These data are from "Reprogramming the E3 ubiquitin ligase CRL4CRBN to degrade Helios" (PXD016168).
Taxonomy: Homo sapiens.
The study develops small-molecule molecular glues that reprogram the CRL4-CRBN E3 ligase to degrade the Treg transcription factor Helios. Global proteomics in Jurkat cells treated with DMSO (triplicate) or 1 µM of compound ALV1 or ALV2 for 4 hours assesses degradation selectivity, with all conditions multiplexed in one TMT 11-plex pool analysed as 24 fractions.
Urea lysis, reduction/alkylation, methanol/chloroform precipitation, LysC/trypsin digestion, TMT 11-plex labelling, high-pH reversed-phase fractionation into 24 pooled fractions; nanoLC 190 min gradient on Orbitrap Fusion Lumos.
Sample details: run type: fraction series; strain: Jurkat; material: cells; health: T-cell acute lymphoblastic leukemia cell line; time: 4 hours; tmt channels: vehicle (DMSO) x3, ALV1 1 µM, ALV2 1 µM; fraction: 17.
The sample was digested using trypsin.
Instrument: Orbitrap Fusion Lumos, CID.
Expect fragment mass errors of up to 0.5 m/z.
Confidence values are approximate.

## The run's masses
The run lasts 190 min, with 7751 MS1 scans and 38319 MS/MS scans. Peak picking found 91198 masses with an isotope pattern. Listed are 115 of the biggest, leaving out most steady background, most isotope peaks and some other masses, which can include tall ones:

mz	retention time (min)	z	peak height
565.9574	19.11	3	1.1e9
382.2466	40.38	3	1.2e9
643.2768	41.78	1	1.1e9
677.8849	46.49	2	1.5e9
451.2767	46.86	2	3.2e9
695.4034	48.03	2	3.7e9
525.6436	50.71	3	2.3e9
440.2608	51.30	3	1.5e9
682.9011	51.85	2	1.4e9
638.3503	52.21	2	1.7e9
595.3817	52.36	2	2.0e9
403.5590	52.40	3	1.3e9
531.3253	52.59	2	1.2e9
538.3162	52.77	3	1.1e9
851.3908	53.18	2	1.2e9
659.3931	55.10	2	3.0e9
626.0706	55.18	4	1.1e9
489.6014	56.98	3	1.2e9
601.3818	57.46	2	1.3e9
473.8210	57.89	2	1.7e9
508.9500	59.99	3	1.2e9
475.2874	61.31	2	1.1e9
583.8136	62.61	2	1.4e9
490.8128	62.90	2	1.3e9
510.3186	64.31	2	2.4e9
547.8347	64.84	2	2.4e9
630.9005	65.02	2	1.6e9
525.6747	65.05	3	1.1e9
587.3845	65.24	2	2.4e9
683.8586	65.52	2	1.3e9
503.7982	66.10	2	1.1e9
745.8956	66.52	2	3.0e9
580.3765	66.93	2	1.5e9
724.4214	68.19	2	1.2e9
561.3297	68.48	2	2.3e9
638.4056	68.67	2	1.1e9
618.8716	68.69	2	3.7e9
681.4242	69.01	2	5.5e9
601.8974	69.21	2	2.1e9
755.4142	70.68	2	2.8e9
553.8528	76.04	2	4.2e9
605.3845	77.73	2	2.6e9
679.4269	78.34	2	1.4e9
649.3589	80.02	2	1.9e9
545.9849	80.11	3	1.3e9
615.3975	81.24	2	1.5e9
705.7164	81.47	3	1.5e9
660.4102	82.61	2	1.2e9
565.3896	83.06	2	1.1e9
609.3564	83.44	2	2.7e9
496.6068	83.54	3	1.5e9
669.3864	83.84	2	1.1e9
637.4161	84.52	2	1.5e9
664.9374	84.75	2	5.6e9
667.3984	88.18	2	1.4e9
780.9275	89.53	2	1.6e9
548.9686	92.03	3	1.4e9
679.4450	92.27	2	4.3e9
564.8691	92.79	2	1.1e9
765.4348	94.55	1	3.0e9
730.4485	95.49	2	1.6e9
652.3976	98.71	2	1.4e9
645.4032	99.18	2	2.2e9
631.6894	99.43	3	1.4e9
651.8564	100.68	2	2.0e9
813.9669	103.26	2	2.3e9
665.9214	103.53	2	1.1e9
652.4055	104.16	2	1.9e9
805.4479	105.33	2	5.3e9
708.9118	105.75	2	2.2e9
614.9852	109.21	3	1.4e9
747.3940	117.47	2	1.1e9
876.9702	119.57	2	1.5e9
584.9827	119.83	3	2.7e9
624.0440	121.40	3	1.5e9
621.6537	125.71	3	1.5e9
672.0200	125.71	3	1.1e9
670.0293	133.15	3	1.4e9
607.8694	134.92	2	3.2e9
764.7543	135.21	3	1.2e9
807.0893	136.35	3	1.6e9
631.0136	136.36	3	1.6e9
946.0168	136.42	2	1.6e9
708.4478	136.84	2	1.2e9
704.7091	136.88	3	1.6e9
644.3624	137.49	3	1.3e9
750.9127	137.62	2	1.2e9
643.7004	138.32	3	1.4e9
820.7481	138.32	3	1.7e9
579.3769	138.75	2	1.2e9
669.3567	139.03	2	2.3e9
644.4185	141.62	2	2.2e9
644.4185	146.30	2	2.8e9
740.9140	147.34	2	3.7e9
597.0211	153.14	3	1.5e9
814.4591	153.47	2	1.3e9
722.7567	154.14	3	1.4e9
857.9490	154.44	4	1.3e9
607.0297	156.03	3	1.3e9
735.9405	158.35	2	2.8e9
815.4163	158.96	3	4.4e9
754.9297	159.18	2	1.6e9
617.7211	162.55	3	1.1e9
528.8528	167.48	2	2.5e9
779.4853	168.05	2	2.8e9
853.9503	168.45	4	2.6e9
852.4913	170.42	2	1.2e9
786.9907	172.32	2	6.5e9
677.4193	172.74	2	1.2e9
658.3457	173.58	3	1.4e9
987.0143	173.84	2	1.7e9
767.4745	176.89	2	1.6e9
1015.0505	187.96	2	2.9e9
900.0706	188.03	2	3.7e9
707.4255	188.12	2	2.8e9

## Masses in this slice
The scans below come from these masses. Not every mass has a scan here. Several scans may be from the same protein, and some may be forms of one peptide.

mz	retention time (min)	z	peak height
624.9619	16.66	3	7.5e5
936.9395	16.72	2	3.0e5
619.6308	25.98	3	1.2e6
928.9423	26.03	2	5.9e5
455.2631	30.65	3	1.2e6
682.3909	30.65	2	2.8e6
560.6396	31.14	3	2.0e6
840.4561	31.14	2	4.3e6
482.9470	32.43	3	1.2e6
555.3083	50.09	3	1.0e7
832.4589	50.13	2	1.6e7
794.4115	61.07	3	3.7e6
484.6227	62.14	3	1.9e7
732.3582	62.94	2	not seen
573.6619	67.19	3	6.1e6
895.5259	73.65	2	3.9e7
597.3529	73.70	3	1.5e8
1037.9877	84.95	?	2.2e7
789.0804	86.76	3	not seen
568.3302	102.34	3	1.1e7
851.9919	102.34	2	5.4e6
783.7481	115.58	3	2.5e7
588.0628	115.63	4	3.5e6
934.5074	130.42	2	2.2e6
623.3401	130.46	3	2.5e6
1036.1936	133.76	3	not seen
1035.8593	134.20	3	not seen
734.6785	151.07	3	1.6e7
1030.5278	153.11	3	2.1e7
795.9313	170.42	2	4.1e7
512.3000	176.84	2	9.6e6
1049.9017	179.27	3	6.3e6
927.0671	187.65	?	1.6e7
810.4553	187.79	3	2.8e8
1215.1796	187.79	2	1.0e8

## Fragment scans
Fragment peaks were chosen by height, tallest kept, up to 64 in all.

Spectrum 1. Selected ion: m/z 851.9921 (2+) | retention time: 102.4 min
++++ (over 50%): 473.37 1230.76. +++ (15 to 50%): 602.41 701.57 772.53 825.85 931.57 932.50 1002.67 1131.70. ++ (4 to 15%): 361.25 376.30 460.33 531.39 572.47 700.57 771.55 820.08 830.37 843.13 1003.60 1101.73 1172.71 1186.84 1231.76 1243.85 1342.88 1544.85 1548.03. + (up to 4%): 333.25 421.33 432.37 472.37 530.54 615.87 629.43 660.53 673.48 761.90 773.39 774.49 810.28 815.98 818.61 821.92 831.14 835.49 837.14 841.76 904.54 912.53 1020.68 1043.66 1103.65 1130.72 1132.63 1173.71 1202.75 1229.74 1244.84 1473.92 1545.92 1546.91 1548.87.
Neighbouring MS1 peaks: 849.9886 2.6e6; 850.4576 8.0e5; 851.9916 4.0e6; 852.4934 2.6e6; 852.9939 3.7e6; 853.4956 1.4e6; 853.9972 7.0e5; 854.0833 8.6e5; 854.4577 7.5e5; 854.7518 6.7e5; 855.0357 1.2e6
Best hit: [TMT6plex]-MVAAVAC[Carbamidomethyl]AQVPK[TMT6plex] [0.99]
Protein: Methylcrotonoyl-CoA carboxylase beta chain, mitochondrial (MCCC2, Q9HCC0)
Peaks accounted for: 333.25 (a1), 361.25 (b1), 376.30 (y1), 432.37 (a2), 460.33 (b2), 473.37 (y2), 531.39 (b3), 572.47 (y3), 602.41 (b4), 673.48 (a5), 700.57 (y4), 701.57 (b5), 771.55 (y5), 772.53 (b6), 773.39 (b6 isotope), 843.13 (p-H2O^2+), 904.54 (a7), 931.57 (y6), 1002.67 (y7), 1003.60 (b8), 1101.73 (y8), 1103.65 (a9), 1131.70 (b9), 1132.63 (b9 isotope), 1172.71 (y9), 1173.71 (y9 isotope), 1202.75 (a10), 1230.76 (b10), 1231.76 (b10 isotope), 1243.85 (y10), 1244.84 (y10 isotope), 1342.88 (y11)

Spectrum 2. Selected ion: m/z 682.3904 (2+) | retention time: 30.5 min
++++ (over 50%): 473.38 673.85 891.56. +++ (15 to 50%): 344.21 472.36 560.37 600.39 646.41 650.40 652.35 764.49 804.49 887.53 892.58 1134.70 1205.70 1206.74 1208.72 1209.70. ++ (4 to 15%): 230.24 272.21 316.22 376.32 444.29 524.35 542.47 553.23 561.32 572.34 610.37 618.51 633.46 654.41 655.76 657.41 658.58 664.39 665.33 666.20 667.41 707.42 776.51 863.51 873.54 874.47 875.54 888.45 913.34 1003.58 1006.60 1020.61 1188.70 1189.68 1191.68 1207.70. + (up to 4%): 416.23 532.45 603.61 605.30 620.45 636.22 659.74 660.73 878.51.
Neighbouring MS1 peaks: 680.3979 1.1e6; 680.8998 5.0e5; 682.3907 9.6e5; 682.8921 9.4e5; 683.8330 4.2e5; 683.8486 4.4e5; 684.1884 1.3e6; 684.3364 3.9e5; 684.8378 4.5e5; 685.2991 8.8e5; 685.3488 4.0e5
Best hit: [TMT6plex]-NQQGFSPK[TMT6plex] [0.99]
Protein: Kinesin-like protein KIF15 (KIF15, Q9NS87)
Peaks accounted for: 316.22 (a1), 344.21 (b1), 376.32 (y1), 444.29 (a2), 472.36 (b2), 473.38 (y2), 542.47 (y3-H2O), 560.37 (y3), 561.32 (y3 isotope), 572.34 (a3), 600.39 (b3), 657.41 (b4), 658.58 (b4 isotope), 673.85 (p-H2O^2+), 707.42 (y4), 764.49 (y5), 776.51 (a5), 804.49 (b5), 863.51 (a6), 873.54 (b6-H2O), 875.54 (y6-NH3), 891.56 (b6), 892.58 (y6), 1003.58 (y7-NH3), 1020.61 (y7)

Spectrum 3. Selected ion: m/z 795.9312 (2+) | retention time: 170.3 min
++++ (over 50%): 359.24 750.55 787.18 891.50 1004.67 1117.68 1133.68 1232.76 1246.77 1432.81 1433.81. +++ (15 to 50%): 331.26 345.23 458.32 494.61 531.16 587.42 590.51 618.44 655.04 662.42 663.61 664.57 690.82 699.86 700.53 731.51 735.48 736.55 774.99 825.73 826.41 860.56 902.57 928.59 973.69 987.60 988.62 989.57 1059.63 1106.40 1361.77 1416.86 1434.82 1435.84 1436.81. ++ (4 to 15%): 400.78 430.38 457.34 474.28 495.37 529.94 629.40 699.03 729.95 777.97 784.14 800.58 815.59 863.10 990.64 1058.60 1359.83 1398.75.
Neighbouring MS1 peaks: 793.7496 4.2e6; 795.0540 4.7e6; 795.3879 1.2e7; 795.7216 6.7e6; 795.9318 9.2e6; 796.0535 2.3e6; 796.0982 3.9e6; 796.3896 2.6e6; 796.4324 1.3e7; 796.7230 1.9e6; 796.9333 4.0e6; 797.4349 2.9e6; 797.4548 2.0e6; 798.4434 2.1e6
Best hit: [TMT6plex]-EVC[Carbamidomethyl]LC[Carbamidomethyl]LLELGR [0.99]
Protein: Growth arrest-specific protein 2 (GAS2, O43903)
Peaks accounted for: 331.26 (a1), 345.23 (y3), 359.24 (b1), 430.38 (a2), 457.34 (y4-NH3), 458.32 (b2), 474.28 (y4), 587.42 (y5), 590.51 (a3), 618.44 (b3), 700.53 (y6), 731.51 (b4), 787.18 (p-H2O^2+), 860.56 (y7), 891.50 (b5), 973.69 (y8), 1004.67 (b6), 1117.68 (b7), 1133.68 (y9), 1232.76 (y10), 1246.77 (b8), 1359.83 (b9), 1398.75 (b10-H2O), 1416.86 (b10)

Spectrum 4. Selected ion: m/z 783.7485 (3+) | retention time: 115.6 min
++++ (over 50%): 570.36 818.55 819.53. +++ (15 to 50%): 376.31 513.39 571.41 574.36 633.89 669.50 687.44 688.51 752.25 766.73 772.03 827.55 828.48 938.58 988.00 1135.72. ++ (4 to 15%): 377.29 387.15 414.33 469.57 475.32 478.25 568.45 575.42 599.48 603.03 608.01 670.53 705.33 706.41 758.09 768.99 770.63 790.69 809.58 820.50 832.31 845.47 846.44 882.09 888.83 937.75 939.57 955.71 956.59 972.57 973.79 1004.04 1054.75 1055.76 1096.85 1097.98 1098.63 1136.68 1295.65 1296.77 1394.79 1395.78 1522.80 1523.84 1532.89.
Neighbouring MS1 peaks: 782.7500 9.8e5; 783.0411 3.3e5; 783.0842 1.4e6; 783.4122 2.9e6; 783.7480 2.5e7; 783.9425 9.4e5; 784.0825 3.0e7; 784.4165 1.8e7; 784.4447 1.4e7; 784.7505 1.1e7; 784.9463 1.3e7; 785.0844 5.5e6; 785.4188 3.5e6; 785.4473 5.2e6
Best hit: [TMT6plex]-NMVIMPGYC[Carbamidomethyl]VQGTVGHK[TMT6plex] [0.99]
Protein: Integrator complex subunit 11 (INTS11, Q5TA45)
Peaks accounted for: 376.31 (y1), 377.29 (y1 isotope), 414.33 (y6^2+), 475.32 (b2), 513.39 (y2), 568.45 (b8^2+), 570.36 (y3), 571.41 (y3 isotope), 574.36 (b3), 575.42 (b3 isotope), 608.01 (y9^2+), 669.50 (y4), 687.44 (b4), 688.51 (b4 isotope), 766.73 (y12^2+), 770.63 (y5), 790.69 (b12^2+), 809.58 (y6-H2O), 818.55 (b5), 819.53 (b5 isotope), 827.55 (y6), 828.48 (y6 isotope), 832.31 (y13^2+ or b13-H2O^2+), 888.83 (y14^2+), 955.71 (y7), 972.57 (b7), 1054.75 (y8), 1055.76 (y8 isotope), 1135.72 (b8), 1136.68 (b8 isotope), 1295.65 (b9), 1296.77 (b9 isotope), 1394.79 (b10), 1395.78 (b10 isotope), 1522.80 (b11), 1523.84 (b11 isotope)

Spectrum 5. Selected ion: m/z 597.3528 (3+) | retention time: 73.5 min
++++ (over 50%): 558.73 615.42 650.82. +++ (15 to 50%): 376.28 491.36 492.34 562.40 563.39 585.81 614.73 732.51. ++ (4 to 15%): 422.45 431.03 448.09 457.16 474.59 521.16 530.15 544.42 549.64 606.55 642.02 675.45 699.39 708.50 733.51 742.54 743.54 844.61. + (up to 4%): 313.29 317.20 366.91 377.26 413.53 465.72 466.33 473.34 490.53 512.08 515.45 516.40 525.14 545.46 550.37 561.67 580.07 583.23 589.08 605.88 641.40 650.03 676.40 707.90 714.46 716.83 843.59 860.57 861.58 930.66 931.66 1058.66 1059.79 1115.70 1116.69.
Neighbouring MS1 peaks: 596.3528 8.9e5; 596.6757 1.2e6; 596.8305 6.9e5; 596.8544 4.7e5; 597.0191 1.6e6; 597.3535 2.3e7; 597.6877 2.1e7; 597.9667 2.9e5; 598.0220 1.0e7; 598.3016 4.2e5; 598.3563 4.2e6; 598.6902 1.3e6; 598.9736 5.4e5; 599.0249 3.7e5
Best hit: [TMT6plex]-IATVQTSQGLADK[TMT6plex] [0.99]
Protein: Multifunctional protein CAD (CAD, P27708)
Peaks accounted for: 376.28 (y1), 377.26 (y1 isotope), 422.45 (b6^2+), 431.03 (y6^2+), 473.34 (y2-H2O), 491.36 (y2), 492.34 (y2 isotope), 515.45 (b3), 544.42 (y3-H2O), 558.73 (b9^2+), 562.40 (y3), 563.39 (y3 isotope), 589.08 (y9^2+), 605.88 (b10-H2O^2+), 614.73 (b10^2+), 650.82 (b11^2+), 675.45 (y4), 732.51 (y5), 742.54 (b5), 843.59 (b6), 860.57 (y6), 930.66 (b7), 1058.66 (b8), 1115.70 (b9)

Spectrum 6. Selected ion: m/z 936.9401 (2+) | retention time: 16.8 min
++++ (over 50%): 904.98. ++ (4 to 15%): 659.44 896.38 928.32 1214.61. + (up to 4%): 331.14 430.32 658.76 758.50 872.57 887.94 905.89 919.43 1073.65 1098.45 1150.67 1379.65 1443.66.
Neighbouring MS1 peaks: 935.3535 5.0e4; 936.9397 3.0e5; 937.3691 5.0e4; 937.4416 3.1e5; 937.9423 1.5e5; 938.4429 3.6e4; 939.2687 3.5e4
Best hit: [TMT6plex]-TVNDVNSNNNM[Oxidation]SYR [0.90]
Protein: Activating transcription factor 7-interacting protein 1 (ATF7IP, Q6VMQ6)
Peaks accounted for: 430.32 (b2), 659.44 (b4), 758.50 (b5), 872.57 (b6), 896.38 (y7-H2O), 1073.65 (b8), 1214.61 (y10), 1443.66 (y12)

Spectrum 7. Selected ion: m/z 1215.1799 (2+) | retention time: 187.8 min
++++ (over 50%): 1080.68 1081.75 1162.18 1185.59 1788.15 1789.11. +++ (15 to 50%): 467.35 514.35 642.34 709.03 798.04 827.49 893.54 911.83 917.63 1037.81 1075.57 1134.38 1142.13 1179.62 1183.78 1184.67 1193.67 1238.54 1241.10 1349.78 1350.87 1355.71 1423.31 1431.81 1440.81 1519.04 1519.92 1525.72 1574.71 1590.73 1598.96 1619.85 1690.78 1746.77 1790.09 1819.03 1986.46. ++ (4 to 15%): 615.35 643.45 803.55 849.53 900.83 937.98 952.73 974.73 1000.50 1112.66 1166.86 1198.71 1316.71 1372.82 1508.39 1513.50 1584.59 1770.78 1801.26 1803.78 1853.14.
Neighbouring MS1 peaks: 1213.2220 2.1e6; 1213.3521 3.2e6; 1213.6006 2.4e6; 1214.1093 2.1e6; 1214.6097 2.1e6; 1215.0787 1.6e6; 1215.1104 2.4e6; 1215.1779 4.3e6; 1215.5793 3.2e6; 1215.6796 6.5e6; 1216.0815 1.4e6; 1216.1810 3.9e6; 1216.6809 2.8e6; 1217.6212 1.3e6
Best hit: [TMT6plex]-QHFPATPLLDYALEVEK[TMT6plex] [0.90]
Protein: ATP-citrate synthase (ACLY, P53396)
Peaks accounted for: 467.35 (a2), 642.34 (b3), 643.45 (b3 isotope), 893.54 (b6-H2O), 917.63 (y6), 1080.68 (y7), 1081.75 (y7 isotope), 1349.78 (b10), 1350.87 (b10 isotope), 1519.04 (y11), 1519.92 (y11 isotope), 1619.85 (y12), 1690.78 (y13), 1788.15 (y14), 1789.11 (y14 isotope)

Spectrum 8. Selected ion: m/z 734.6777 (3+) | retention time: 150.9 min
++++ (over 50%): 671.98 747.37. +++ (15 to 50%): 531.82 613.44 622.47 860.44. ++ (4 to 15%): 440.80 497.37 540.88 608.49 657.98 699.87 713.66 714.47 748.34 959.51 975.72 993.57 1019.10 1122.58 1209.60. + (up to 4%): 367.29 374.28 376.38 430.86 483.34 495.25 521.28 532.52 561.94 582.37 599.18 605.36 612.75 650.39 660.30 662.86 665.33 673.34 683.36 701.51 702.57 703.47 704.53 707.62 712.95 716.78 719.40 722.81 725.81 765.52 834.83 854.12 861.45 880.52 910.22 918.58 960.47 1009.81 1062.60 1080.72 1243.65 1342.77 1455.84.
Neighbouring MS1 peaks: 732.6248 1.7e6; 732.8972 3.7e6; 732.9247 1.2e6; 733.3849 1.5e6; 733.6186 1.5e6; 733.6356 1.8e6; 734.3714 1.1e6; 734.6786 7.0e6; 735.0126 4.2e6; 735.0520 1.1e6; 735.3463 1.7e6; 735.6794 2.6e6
Best hit: [TMT6plex]-HPWDDISYVLPEHMSM[Oxidation] [0.98]
Protein: ATP-citrate synthase (ACLY, P53396)
Peaks accounted for: 367.29 (b1), 430.86 (y7^2+), 440.80 (b5^2+), 497.37 (b6^2+), 521.28 (y4), 531.82 (b7-H2O^2+), 540.88 (b7^2+), 613.44 (b8-H2O^2+), 622.47 (a3 or b8^2+), 662.86 (b9-H2O^2+), 671.98 (b9^2+), 747.37 (y6), 748.34 (y6 isotope), 860.44 (y7), 861.45 (y7 isotope), 880.52 (b5), 959.51 (y8), 960.47 (y8 isotope), 975.72 (b14^2+), 993.57 (b6), 1019.10 (b15^2+), 1080.72 (b7), 1122.58 (y9), 1209.60 (y10), 1243.65 (b8), 1342.77 (b9), 1455.84 (b10)

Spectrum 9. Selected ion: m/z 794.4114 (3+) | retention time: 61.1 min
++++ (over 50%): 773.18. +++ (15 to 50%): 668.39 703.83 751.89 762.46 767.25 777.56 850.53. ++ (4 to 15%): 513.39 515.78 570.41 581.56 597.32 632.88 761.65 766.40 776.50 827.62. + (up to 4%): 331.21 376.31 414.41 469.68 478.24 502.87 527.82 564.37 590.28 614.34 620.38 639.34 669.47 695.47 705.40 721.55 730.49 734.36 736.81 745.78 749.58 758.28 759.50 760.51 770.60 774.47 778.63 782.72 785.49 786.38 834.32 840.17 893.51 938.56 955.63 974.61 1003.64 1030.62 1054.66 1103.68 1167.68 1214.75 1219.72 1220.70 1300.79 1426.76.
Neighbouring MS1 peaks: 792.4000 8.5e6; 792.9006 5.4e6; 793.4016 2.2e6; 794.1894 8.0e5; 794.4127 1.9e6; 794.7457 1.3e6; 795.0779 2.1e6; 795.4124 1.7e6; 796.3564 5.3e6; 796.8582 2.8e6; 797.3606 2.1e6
Against scan 4, this peptide measures about 31.99 Da heavier. Recurring here: scan 4's y1, y2, y3, y5, y6, y7, y8 and y12^2+. Shifted by that mass: that scan's b5 to 850.53, b8 to 1167.68, b10 to 1426.76.
Best hit: [TMT6plex]-NM[Oxidation]VIM[Oxidation]PGYC[Carbamidomethyl]VQGTVGHK[TMT6plex] [0.99]
Protein: Integrator complex subunit 11 (INTS11, Q5TA45)
Peaks accounted for: 376.31 (y1), 513.39 (y2), 570.41 (y3), 766.40 (y12^2+), 770.60 (y5), 827.62 (y6), 850.53 (b5), 938.56 (y7-NH3), 955.63 (y7), 1003.64 (b16^2+), 1054.66 (y8), 1167.68 (b8), 1214.75 (y9), 1426.76 (b10)

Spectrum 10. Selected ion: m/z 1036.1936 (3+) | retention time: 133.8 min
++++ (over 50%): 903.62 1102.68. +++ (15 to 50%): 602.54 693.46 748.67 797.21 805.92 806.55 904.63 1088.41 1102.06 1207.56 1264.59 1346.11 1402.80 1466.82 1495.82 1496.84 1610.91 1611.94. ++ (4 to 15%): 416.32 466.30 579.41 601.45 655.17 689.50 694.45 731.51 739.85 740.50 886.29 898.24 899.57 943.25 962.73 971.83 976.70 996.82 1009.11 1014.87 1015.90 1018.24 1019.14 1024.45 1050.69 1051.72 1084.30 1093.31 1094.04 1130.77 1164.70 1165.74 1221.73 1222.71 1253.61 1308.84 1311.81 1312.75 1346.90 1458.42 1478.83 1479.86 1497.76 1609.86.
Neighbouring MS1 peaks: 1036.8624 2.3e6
Best hit: [TMT6plex]-HVPLGGSVSSASSTNPSM[Oxidation]NFPINYLQR picked at isotope +1 [0.85]; or [TMT6plex]-HVPLGGSVSSASSTN[Deamidated]PSM[Oxidation]NFPINYLQR [0.10]
Protein: Helicase ARIP4 (RAD54L2, Q9Y4B4)
Peaks accounted for, assuming the first: 416.32 (y3), 466.30 (b2), 579.41 (y4), 655.17 (b12^2+), 689.50 (b13-H2O^2+), 693.46 (y5), 694.45 (y5 isotope), 748.67 (y12^2+ or b14^2+), 797.21 (b15-H2O^2+ or y13-NH3^2+), 806.55 (y6), 898.24 (b17^2+), 899.57 (y15^2+), 903.62 (y7), 904.63 (y7 isotope), 943.25 (y16^2+), 962.73 (b18-H2O^2+), 971.83 (b18^2+), 976.70 (b8), 1050.69 (y8), 1051.72 (y8 isotope), 1093.31 (b20-H2O^2+), 1102.06 (b20^2+), 1164.70 (y9), 1165.74 (y9 isotope), 1207.56 (b22^2+), 1221.73 (b11), 1222.71 (b11 isotope), 1264.59 (b23^2+), 1308.84 (b12), 1346.11 (b24^2+), 1495.82 (y12), 1609.86 (y13), 1610.91 (b15), 1611.94 (b15 isotope)

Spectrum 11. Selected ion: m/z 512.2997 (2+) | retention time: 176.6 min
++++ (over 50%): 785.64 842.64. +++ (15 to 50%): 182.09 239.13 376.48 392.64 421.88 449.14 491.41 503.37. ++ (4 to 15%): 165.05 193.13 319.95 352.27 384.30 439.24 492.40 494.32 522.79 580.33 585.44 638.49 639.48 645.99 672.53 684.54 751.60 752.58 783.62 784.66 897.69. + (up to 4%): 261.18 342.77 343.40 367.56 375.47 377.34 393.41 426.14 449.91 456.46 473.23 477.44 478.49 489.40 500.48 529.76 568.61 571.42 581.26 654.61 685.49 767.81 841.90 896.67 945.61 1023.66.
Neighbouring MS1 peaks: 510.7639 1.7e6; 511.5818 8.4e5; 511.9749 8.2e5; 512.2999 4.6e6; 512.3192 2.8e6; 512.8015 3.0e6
Best hit: [TMT6plex]-LLESLGY [0.98]
Protein: Multifunctional protein CAD (CAD, P27708) (or a close relative)
Peaks accounted for: 182.09 (y1), 239.13 (y2), 343.40 (b1), 352.27 (y3), 439.24 (y4), 456.46 (b2), 503.37 (p-H2O^2+), 585.44 (b3), 654.61 (b4-H2O), 672.53 (b4), 785.64 (b5), 842.64 (b6)

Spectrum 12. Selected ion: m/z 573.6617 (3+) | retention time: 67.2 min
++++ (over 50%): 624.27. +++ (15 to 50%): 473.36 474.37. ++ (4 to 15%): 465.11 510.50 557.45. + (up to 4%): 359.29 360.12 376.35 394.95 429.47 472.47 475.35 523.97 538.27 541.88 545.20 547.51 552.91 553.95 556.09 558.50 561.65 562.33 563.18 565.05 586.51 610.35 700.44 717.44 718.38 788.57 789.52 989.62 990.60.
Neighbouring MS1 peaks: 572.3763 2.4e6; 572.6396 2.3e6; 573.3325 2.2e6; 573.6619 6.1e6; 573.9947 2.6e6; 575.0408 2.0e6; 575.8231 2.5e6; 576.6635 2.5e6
Relative to scan 1, this peptide measures about 15.99 Da heavier. Recurring here: scan 1's y1 and y2. Shifted by that mass: that scan's b5 to 717.44.
Best hit: [TMT6plex]-M[Oxidation]VAAVAC[Carbamidomethyl]AQVPK[TMT6plex] [0.99]
Protein: Methylcrotonoyl-CoA carboxylase beta chain, mitochondrial (MCCC2, Q9HCC0)
Peaks accounted for: 376.35 (y1), 394.95 (b6^2+), 473.36 (y2), 474.37 (y2 isotope), 510.50 (b8^2+), 624.27 (b10^2+), 717.44 (b5)

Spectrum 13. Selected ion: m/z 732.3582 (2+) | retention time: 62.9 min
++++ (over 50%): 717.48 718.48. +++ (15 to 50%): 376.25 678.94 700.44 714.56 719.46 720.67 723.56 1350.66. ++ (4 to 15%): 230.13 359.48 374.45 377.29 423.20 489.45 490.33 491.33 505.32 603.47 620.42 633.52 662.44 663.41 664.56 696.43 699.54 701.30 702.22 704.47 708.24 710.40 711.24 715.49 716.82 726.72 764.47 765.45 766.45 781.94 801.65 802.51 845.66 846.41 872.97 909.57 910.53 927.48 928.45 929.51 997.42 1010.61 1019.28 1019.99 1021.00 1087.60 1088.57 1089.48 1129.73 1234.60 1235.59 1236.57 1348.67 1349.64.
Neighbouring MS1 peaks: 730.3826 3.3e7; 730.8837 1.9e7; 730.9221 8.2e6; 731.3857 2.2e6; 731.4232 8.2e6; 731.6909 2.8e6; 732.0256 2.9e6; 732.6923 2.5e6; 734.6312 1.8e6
Best hit: none found

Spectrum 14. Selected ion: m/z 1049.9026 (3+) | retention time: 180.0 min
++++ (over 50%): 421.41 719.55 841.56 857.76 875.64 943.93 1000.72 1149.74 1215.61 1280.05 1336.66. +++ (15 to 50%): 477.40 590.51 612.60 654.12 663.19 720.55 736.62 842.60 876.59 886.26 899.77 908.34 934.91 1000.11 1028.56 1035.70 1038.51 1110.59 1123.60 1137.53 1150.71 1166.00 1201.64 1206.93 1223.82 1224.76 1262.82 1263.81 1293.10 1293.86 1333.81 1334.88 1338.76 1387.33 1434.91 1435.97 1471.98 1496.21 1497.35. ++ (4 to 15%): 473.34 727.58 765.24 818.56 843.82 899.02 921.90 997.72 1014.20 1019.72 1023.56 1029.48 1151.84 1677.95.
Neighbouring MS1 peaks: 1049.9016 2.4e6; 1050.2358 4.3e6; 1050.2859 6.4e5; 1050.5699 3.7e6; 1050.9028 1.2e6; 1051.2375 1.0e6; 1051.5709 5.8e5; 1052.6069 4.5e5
Best hit: [TMT6plex]-NERPDGVLLTFGGQTALNC[Carbamidomethyl]GVELTK[TMT6plex] [0.99]
Protein: Multifunctional protein CAD (CAD, P27708)
Peaks accounted for: 421.41 (b5^2+), 473.34 (b2), 477.40 (y2), 590.51 (y3), 612.60 (b9^2+), 663.19 (b10^2+), 719.55 (y4), 720.55 (y4 isotope), 736.62 (b11^2+), 765.24 (b12^2+), 818.56 (y5), 841.56 (b5), 842.60 (b5 isotope), 857.76 (b14^2+), 875.64 (y6), 876.59 (y6 isotope), 908.34 (b15^2+), 943.93 (b16^2+), 997.72 (b7), 1000.11 (b17^2+), 1019.72 (y17^2+), 1035.70 (y7), 1110.59 (b8), 1137.53 (b19^2+), 1149.74 (y8), 1150.71 (y8 isotope), 1166.00 (b20^2+), 1215.61 (b21^2+), 1223.82 (b9), 1224.76 (b9 isotope), 1262.82 (y9), 1263.81 (y9 isotope), 1280.05 (b22^2+), 1333.81 (y10), 1334.88 (y10 isotope), 1336.66 (b23^2+), 1434.91 (y11), 1435.97 (y11 isotope), 1471.98 (b11)

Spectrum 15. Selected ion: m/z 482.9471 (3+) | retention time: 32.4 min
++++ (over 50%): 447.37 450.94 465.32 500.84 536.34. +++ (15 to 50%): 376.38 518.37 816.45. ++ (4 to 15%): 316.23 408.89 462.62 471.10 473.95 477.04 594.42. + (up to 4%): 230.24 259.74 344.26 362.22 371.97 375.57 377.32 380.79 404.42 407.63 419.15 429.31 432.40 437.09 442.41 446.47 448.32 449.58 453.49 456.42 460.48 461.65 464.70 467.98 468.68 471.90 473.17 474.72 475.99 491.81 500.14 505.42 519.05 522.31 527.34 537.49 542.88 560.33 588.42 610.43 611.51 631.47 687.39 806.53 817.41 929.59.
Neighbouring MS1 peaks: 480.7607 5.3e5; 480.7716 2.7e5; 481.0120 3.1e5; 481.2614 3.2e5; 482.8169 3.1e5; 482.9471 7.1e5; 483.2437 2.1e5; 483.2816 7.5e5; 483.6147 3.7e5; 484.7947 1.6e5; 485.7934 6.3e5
Best hit: HPQPGAVELAAK[TMT6plex] [0.98]
Protein: Multifunctional protein CAD (CAD, P27708)
Peaks accounted for: 316.23 (y4^2+), 376.38 (y1), 377.32 (y1 isotope), 408.89 (b8^2+), 429.31 (y2-H2O), 447.37 (y2), 448.32 (y2 isotope), 456.42 (b9-H2O^2+), 465.32 (b9^2+), 477.04 (p-H2O^3+), 491.81 (b10-H2O^2+), 500.84 (b10^2+), 518.37 (y3), 536.34 (b11^2+), 588.42 (b6), 687.39 (b7), 816.45 (b8), 817.41 (b8 isotope), 929.59 (b9)

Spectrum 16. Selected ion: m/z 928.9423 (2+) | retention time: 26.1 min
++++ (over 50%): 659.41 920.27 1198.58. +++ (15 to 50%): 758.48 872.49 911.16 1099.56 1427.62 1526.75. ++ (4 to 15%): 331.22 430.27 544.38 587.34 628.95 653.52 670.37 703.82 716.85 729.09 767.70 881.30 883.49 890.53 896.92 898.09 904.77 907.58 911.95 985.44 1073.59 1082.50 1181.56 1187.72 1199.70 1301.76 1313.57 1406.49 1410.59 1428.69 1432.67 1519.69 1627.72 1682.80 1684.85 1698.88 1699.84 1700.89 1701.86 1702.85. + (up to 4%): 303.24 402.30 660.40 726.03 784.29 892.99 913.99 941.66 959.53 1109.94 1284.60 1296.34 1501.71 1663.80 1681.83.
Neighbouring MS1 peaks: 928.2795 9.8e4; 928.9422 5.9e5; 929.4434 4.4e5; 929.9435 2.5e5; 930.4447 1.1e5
Against scan 6, the neutral mass is about 16.00 Da lighter. Recurring here: scan 6's b2, b4, b5, b6 and b8. Moved by the same mass: that scan's y10 to 1198.58, y12 to 1427.62.
Best hit: [TMT6plex]-TVNDVNSNNNMSYR [0.99]
Protein: Activating transcription factor 7-interacting protein 1 (ATF7IP, Q6VMQ6)
Peaks accounted for: 303.24 (a1), 331.22 (b1), 402.30 (a2), 430.27 (b2), 544.38 (b3), 659.41 (b4), 660.40 (b4 isotope), 670.37 (y5), 758.48 (b5), 784.29 (y6), 872.49 (b6), 920.27 (p-H2O^2+), 941.66 (b7-H2O), 959.53 (b7), 985.44 (y8), 1073.59 (b8), 1082.50 (y9-NH3), 1099.56 (y9), 1181.56 (y10-NH3), 1187.72 (b9), 1198.58 (y10), 1199.70 (y10 isotope), 1284.60 (b10-NH3), 1301.76 (b10), 1313.57 (y11), 1410.59 (y12-NH3), 1427.62 (y12), 1428.69 (y12 isotope), 1432.67 (b11), 1501.71 (b12-H2O), 1519.69 (b12), 1526.75 (y13), 1682.80 (b13)

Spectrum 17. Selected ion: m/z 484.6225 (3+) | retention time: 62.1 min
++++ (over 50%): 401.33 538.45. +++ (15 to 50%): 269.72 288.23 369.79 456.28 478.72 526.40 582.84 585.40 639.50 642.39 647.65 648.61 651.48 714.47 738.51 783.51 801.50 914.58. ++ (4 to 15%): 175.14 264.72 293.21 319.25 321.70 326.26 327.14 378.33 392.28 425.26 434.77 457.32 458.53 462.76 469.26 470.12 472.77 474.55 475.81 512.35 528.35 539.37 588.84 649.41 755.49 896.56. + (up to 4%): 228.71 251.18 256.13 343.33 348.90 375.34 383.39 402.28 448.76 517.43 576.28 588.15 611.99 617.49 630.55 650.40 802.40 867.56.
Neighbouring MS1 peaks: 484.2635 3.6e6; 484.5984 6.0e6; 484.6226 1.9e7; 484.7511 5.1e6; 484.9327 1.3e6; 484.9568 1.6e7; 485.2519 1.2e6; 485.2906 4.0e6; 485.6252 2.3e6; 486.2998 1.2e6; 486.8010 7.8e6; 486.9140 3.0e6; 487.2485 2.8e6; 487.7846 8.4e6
Best hit: [TMT6plex]-INAGESIHIIR [0.99]
Protein: Helicase ARIP4 (RAD54L2, Q9Y4B4)
Peaks accounted for: 175.14 (y1), 269.72 (y4^2+), 288.23 (y2), 326.26 (y5^2+), 343.33 (b1), 369.79 (y6^2+), 392.28 (b6-H2O^2+), 401.33 (y3), 402.28 (y3 isotope), 448.76 (b7-H2O^2+), 462.76 (y8^2+), 478.72 (p-H2O^3+), 526.40 (b8^2+), 528.35 (b3), 538.45 (y4), 539.37 (y4 isotope), 582.84 (b9^2+), 585.40 (b4), 639.50 (b10^2+), 651.48 (y5), 714.47 (b5), 738.51 (y6), 783.51 (b6-H2O), 801.50 (b6), 802.40 (b6 isotope), 867.56 (y7), 896.56 (b7-H2O), 914.58 (b7)

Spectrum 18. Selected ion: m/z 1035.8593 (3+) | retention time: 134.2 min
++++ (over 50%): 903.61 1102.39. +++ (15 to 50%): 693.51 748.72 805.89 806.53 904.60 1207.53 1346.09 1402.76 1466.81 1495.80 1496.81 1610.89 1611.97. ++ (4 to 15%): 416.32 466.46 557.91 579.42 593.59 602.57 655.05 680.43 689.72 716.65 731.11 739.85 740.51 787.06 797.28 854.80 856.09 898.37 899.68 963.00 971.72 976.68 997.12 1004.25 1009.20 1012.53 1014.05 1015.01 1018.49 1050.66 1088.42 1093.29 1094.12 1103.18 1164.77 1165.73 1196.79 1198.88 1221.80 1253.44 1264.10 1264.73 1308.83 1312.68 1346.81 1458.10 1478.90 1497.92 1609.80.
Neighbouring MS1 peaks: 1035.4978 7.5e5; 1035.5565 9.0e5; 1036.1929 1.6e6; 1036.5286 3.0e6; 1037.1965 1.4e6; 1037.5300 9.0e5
Best hit: [TMT6plex]-HVPLGGSVSSASSTNPSM[Oxidation]NFPINYLQR [0.99]
Protein: Helicase ARIP4 (RAD54L2, Q9Y4B4)
Peaks accounted for: 416.32 (y3), 466.46 (b2), 579.42 (y4), 655.05 (b12^2+), 693.51 (y5), 748.72 (b14^2+ or y12^2+), 805.89 (b15^2+ or y13^2+), 806.53 (y6), 856.09 (y14^2+), 899.68 (y15^2+), 903.61 (y7), 904.60 (y7 isotope), 971.72 (b18^2+), 976.68 (b8), 1050.66 (y8), 1102.39 (b20^2+), 1164.77 (y9), 1165.73 (y9 isotope), 1207.53 (b22^2+), 1221.80 (b11), 1308.83 (b12), 1346.09 (b24^2+), 1495.80 (y12), 1496.81 (b14), 1497.92 (b14 isotope), 1609.80 (y13), 1610.89 (b15), 1611.97 (b15 isotope)

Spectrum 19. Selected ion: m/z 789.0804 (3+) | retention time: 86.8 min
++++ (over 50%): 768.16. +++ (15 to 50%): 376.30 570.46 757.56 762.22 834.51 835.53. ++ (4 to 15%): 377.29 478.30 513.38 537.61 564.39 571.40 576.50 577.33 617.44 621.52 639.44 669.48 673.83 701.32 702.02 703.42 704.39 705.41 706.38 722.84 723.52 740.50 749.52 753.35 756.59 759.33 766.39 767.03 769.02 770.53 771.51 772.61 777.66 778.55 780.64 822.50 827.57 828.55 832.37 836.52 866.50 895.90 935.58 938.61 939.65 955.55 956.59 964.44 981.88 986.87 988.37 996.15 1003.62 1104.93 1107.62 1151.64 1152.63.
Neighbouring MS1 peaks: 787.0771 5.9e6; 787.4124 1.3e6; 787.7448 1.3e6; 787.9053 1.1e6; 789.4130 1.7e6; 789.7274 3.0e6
Relative to scan 9, the neutral mass is about 15.99 Da lighter. Recurring here: scan 9's y1, y2, y3, y5, y6, y7 and y12^2+. Moved by the same mass: scan 9's b5 to 834.51, b8 to 1151.64.
Best hit: [TMT6plex]-NM[Oxidation]VIMPGYC[Carbamidomethyl]VQGTVGHK[TMT6plex] [0.95]
Protein: Integrator complex subunit 11 (INTS11, Q5TA45)
Peaks accounted for: 376.30 (y1), 377.29 (y1 isotope), 513.38 (y2), 570.46 (y3), 571.40 (y3 isotope), 576.50 (b8^2+), 669.48 (y4), 703.42 (b4), 704.39 (b4 isotope), 757.56 (y12-H2O^2+), 766.39 (y12^2+), 770.53 (y5), 827.57 (y6), 828.55 (y6 isotope), 834.51 (b5), 835.53 (b5 isotope), 955.55 (y7), 956.59 (y7 isotope), 1151.64 (b8), 1152.63 (b8 isotope)

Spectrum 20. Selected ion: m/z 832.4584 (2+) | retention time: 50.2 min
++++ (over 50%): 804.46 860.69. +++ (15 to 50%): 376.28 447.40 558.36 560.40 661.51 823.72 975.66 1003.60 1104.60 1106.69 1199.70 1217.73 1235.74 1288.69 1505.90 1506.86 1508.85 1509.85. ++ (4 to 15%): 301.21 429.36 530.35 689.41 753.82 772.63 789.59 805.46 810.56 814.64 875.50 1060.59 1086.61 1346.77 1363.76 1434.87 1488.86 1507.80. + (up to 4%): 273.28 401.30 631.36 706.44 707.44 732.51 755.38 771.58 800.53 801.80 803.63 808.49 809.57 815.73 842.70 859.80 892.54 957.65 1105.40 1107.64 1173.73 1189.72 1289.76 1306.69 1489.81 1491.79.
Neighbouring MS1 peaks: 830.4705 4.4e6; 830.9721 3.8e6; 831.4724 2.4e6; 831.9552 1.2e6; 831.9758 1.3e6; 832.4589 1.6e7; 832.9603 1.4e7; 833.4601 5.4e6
Best hit: [TMT6plex]-AQEMDAQTIAK[TMT6plex] [0.99]
Protein: Kinesin-like protein KIF15 (KIF15, Q9NS87)
Peaks accounted for: 273.28 (a1), 301.21 (b1), 376.28 (y1), 401.30 (a2), 429.36 (b2), 447.40 (y2), 530.35 (a3), 558.36 (b3), 560.40 (y3), 661.51 (y4), 689.41 (b4), 771.58 (y5-H2O), 772.63 (y5-NH3), 789.59 (y5), 804.46 (b5), 805.46 (b5 isotope), 823.72 (p-H2O^2+), 842.70 (y6-H2O), 860.69 (y6), 875.50 (b6), 957.65 (y7-H2O), 975.66 (y7), 1003.60 (b7), 1086.61 (b8-H2O), 1104.60 (b8), 1105.40 (b8 isotope), 1106.69 (y8), 1107.64 (y8 isotope), 1189.72 (a9), 1199.70 (b9-H2O), 1217.73 (b9 or y9-H2O), 1235.74 (y9), 1288.69 (b10), 1289.76 (b10 isotope), 1346.77 (y10-NH3), 1363.76 (y10)

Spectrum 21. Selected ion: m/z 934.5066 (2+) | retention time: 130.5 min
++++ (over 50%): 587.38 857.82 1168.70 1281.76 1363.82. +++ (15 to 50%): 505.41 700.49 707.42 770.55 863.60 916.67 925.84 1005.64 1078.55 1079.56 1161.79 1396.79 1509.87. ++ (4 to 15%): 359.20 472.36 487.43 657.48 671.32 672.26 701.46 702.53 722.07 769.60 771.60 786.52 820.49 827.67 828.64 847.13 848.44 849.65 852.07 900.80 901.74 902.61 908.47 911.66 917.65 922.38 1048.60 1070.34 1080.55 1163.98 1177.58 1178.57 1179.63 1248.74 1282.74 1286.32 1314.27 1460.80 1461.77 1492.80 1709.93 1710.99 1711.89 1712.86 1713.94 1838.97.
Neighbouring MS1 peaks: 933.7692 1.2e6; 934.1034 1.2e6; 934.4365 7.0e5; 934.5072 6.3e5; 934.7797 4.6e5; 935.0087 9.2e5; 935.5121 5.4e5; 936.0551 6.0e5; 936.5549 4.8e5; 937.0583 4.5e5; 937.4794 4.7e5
Best hit: [TMT6plex]-EIDIYANLSDEK[TMT6plex] [0.99]
Protein: UPF0547 protein C16orf87 (C16orf87, Q6PH81)
Peaks accounted for: 359.20 (b1), 472.36 (b2), 487.43 (y2-H2O), 505.41 (y2), 587.38 (b3), 700.49 (b4), 701.46 (b4 isotope), 707.42 (y4), 820.49 (y5), 863.60 (b5), 916.67 (b6-H2O), 917.65 (b6-H2O isotope), 925.84 (p-H2O^2+), 1005.64 (y7), 1048.60 (b7), 1161.79 (b8), 1168.70 (y8), 1248.74 (b9), 1281.76 (y9), 1282.74 (y9 isotope), 1363.82 (b10), 1396.79 (y10), 1492.80 (b11), 1509.87 (y11)

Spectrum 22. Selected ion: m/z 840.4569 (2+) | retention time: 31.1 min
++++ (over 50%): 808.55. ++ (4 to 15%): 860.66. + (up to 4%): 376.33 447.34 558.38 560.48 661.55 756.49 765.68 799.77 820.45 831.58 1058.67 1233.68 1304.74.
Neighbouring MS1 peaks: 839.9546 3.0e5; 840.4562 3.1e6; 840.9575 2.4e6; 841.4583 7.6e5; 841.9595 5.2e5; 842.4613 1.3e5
Compared with scan 20, the neutral mass is about 16.00 Da heavier. The peaks in common include scan 20's b3, y1, y2, y3, y4 and y6. Shifted by that mass: scan 20's b5 to 820.45, b10 to 1304.74.
Best hit: [TMT6plex]-AQEM[Oxidation]DAQTIAK[TMT6plex] [0.90]
Protein: Kinesin-like protein KIF15 (KIF15, Q9NS87)
Peaks accounted for: 376.33 (y1), 447.34 (y2), 558.38 (b3), 560.48 (y3), 661.55 (y4), 820.45 (b5), 860.66 (y6), 1304.74 (b10)

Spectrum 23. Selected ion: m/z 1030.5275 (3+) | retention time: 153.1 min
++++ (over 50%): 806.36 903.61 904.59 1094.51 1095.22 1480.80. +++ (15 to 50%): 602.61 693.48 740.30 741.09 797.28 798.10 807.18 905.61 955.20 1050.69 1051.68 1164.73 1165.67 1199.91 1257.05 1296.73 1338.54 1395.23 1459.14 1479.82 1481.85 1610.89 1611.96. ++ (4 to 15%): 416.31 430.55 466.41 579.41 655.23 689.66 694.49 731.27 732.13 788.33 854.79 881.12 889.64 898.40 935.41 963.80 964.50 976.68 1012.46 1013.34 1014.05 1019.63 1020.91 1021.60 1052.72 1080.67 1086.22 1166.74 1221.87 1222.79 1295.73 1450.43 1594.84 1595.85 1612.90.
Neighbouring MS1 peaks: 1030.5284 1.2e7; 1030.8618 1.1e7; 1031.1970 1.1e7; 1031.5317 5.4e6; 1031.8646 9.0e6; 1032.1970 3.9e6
Relative to scan 18, this peptide measures about 16.00 Da lighter. The peaks in common include scan 18's b12^2+, b15, y3, y4, y5, y7, y8 and y9. Moved by the same mass, divided by the ion's charge: scan 18's b18^2+ to 963.80, b20^2+ to 1094.51, y12 to 1479.82.
Best hit: [TMT6plex]-HVPLGGSVSSASSTNPSMNFPINYLQR [0.99]
Protein: Helicase ARIP4 (RAD54L2, Q9Y4B4)
Peaks accounted for: 416.31 (y3), 466.41 (b2), 579.41 (y4), 655.23 (b12^2+), 689.66 (b13-H2O^2+), 693.48 (y5), 806.36 (b15^2+ or y6), 854.79 (b16^2+), 898.40 (b17^2+), 903.61 (y7), 935.41 (y16^2+), 963.80 (b18^2+), 976.68 (b8), 1014.05 (y18^2+), 1020.91 (b19^2+), 1050.69 (y8), 1094.51 (b20^2+), 1164.73 (y9), 1221.87 (b11), 1222.79 (b11 isotope), 1295.73 (y10), 1479.82 (y12), 1610.89 (b15)

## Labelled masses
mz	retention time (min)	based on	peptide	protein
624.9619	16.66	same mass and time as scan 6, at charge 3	[TMT6plex]-TVNDVNSNNNM[Oxidation]SYR	ATF7IP
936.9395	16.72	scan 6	[TMT6plex]-TVNDVNSNNNM[Oxidation]SYR	ATF7IP
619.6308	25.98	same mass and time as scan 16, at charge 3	[TMT6plex]-TVNDVNSNNNMSYR	ATF7IP
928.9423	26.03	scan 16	[TMT6plex]-TVNDVNSNNNMSYR	ATF7IP
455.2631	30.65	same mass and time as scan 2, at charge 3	[TMT6plex]-NQQGFSPK[TMT6plex]	KIF15
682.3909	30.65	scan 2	[TMT6plex]-NQQGFSPK[TMT6plex]	KIF15
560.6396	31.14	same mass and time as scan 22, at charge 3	[TMT6plex]-AQEM[Oxidation]DAQTIAK[TMT6plex]	KIF15
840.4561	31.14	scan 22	[TMT6plex]-AQEM[Oxidation]DAQTIAK[TMT6plex]	KIF15
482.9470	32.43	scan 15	HPQPGAVELAAK[TMT6plex]	CAD
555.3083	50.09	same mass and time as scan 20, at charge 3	[TMT6plex]-AQEMDAQTIAK[TMT6plex]	KIF15
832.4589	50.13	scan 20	[TMT6plex]-AQEMDAQTIAK[TMT6plex]	KIF15
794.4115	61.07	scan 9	[TMT6plex]-NM[Oxidation]VIM[Oxidation]PGYC[Carbamidomethyl]VQGTVGHK[TMT6plex]	INTS11
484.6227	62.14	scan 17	[TMT6plex]-INAGESIHIIR	RAD54L2
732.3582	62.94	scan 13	not assigned	-
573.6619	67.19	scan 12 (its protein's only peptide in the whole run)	[TMT6plex]-M[Oxidation]VAAVAC[Carbamidomethyl]AQVPK[TMT6plex]	MCCC2 (rests on one peptide)
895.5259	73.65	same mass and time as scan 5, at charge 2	[TMT6plex]-IATVQTSQGLADK[TMT6plex]	CAD
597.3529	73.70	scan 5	[TMT6plex]-IATVQTSQGLADK[TMT6plex]	CAD
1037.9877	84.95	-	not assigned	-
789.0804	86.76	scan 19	[TMT6plex]-NM[Oxidation]VIMPGYC[Carbamidomethyl]VQGTVGHK[TMT6plex]	INTS11
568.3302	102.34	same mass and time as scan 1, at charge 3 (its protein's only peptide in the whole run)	[TMT6plex]-MVAAVAC[Carbamidomethyl]AQVPK[TMT6plex]	MCCC2 (rests on one peptide)
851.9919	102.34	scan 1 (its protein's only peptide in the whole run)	[TMT6plex]-MVAAVAC[Carbamidomethyl]AQVPK[TMT6plex]	MCCC2 (rests on one peptide)
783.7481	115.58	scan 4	[TMT6plex]-NMVIMPGYC[Carbamidomethyl]VQGTVGHK[TMT6plex]	INTS11
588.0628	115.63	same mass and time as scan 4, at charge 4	[TMT6plex]-NMVIMPGYC[Carbamidomethyl]VQGTVGHK[TMT6plex]	INTS11
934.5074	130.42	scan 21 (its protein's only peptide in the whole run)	[TMT6plex]-EIDIYANLSDEK[TMT6plex]	C16orf87 (rests on one peptide)
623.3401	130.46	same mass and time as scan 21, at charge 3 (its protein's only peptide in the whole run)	[TMT6plex]-EIDIYANLSDEK[TMT6plex]	C16orf87 (rests on one peptide)
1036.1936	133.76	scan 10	[TMT6plex]-HVPLGGSVSSASSTNPSM[Oxidation]NFPINYLQR picked at isotope +1	RAD54L2
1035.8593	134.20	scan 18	[TMT6plex]-HVPLGGSVSSASSTNPSM[Oxidation]NFPINYLQR	RAD54L2
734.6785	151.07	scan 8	[TMT6plex]-HPWDDISYVLPEHMSM[Oxidation]	ACLY
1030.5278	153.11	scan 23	[TMT6plex]-HVPLGGSVSSASSTNPSMNFPINYLQR	RAD54L2
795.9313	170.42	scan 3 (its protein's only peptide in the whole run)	[TMT6plex]-EVC[Carbamidomethyl]LC[Carbamidomethyl]LLELGR	GAS2 (rests on one peptide)
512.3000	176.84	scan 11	[TMT6plex]-LLESLGY	CAD (or a close relative)
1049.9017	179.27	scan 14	[TMT6plex]-NERPDGVLLTFGGQTALNC[Carbamidomethyl]GVELTK[TMT6plex]	CAD
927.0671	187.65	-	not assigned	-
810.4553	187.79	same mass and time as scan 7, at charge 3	[TMT6plex]-QHFPATPLLDYALEVEK[TMT6plex]	ACLY
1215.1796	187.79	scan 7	[TMT6plex]-QHFPATPLLDYALEVEK[TMT6plex]	ACLY

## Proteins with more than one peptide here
- Scans 2, 20 and 22: 2 peptides of Kinesin-like protein KIF15 (KIF15, Q9NS87). These scans cover residues 536-546 and 563-570 of its 1388 residues.
- Scans 5, 11, 14 and 15: 4 peptides of Multifunctional protein CAD (CAD, P27708). These scans cover residues 437-449, 466-490, 1334-1340 and 2025-2036 of its 2225 residues. 1 of the peptides could also come from a close relative.
- Scans 7 and 8: 2 peptides of ATP-citrate synthase (ACLY, P53396). These scans cover residues 996-1012 and 1086-1101 of its 1101 residues.
- Scans 10, 17, 18 and 23: 2 peptides of Helicase ARIP4 (RAD54L2, Q9Y4B4). These scans cover residues 1037-1063 and 1092-1102 of its 1467 residues.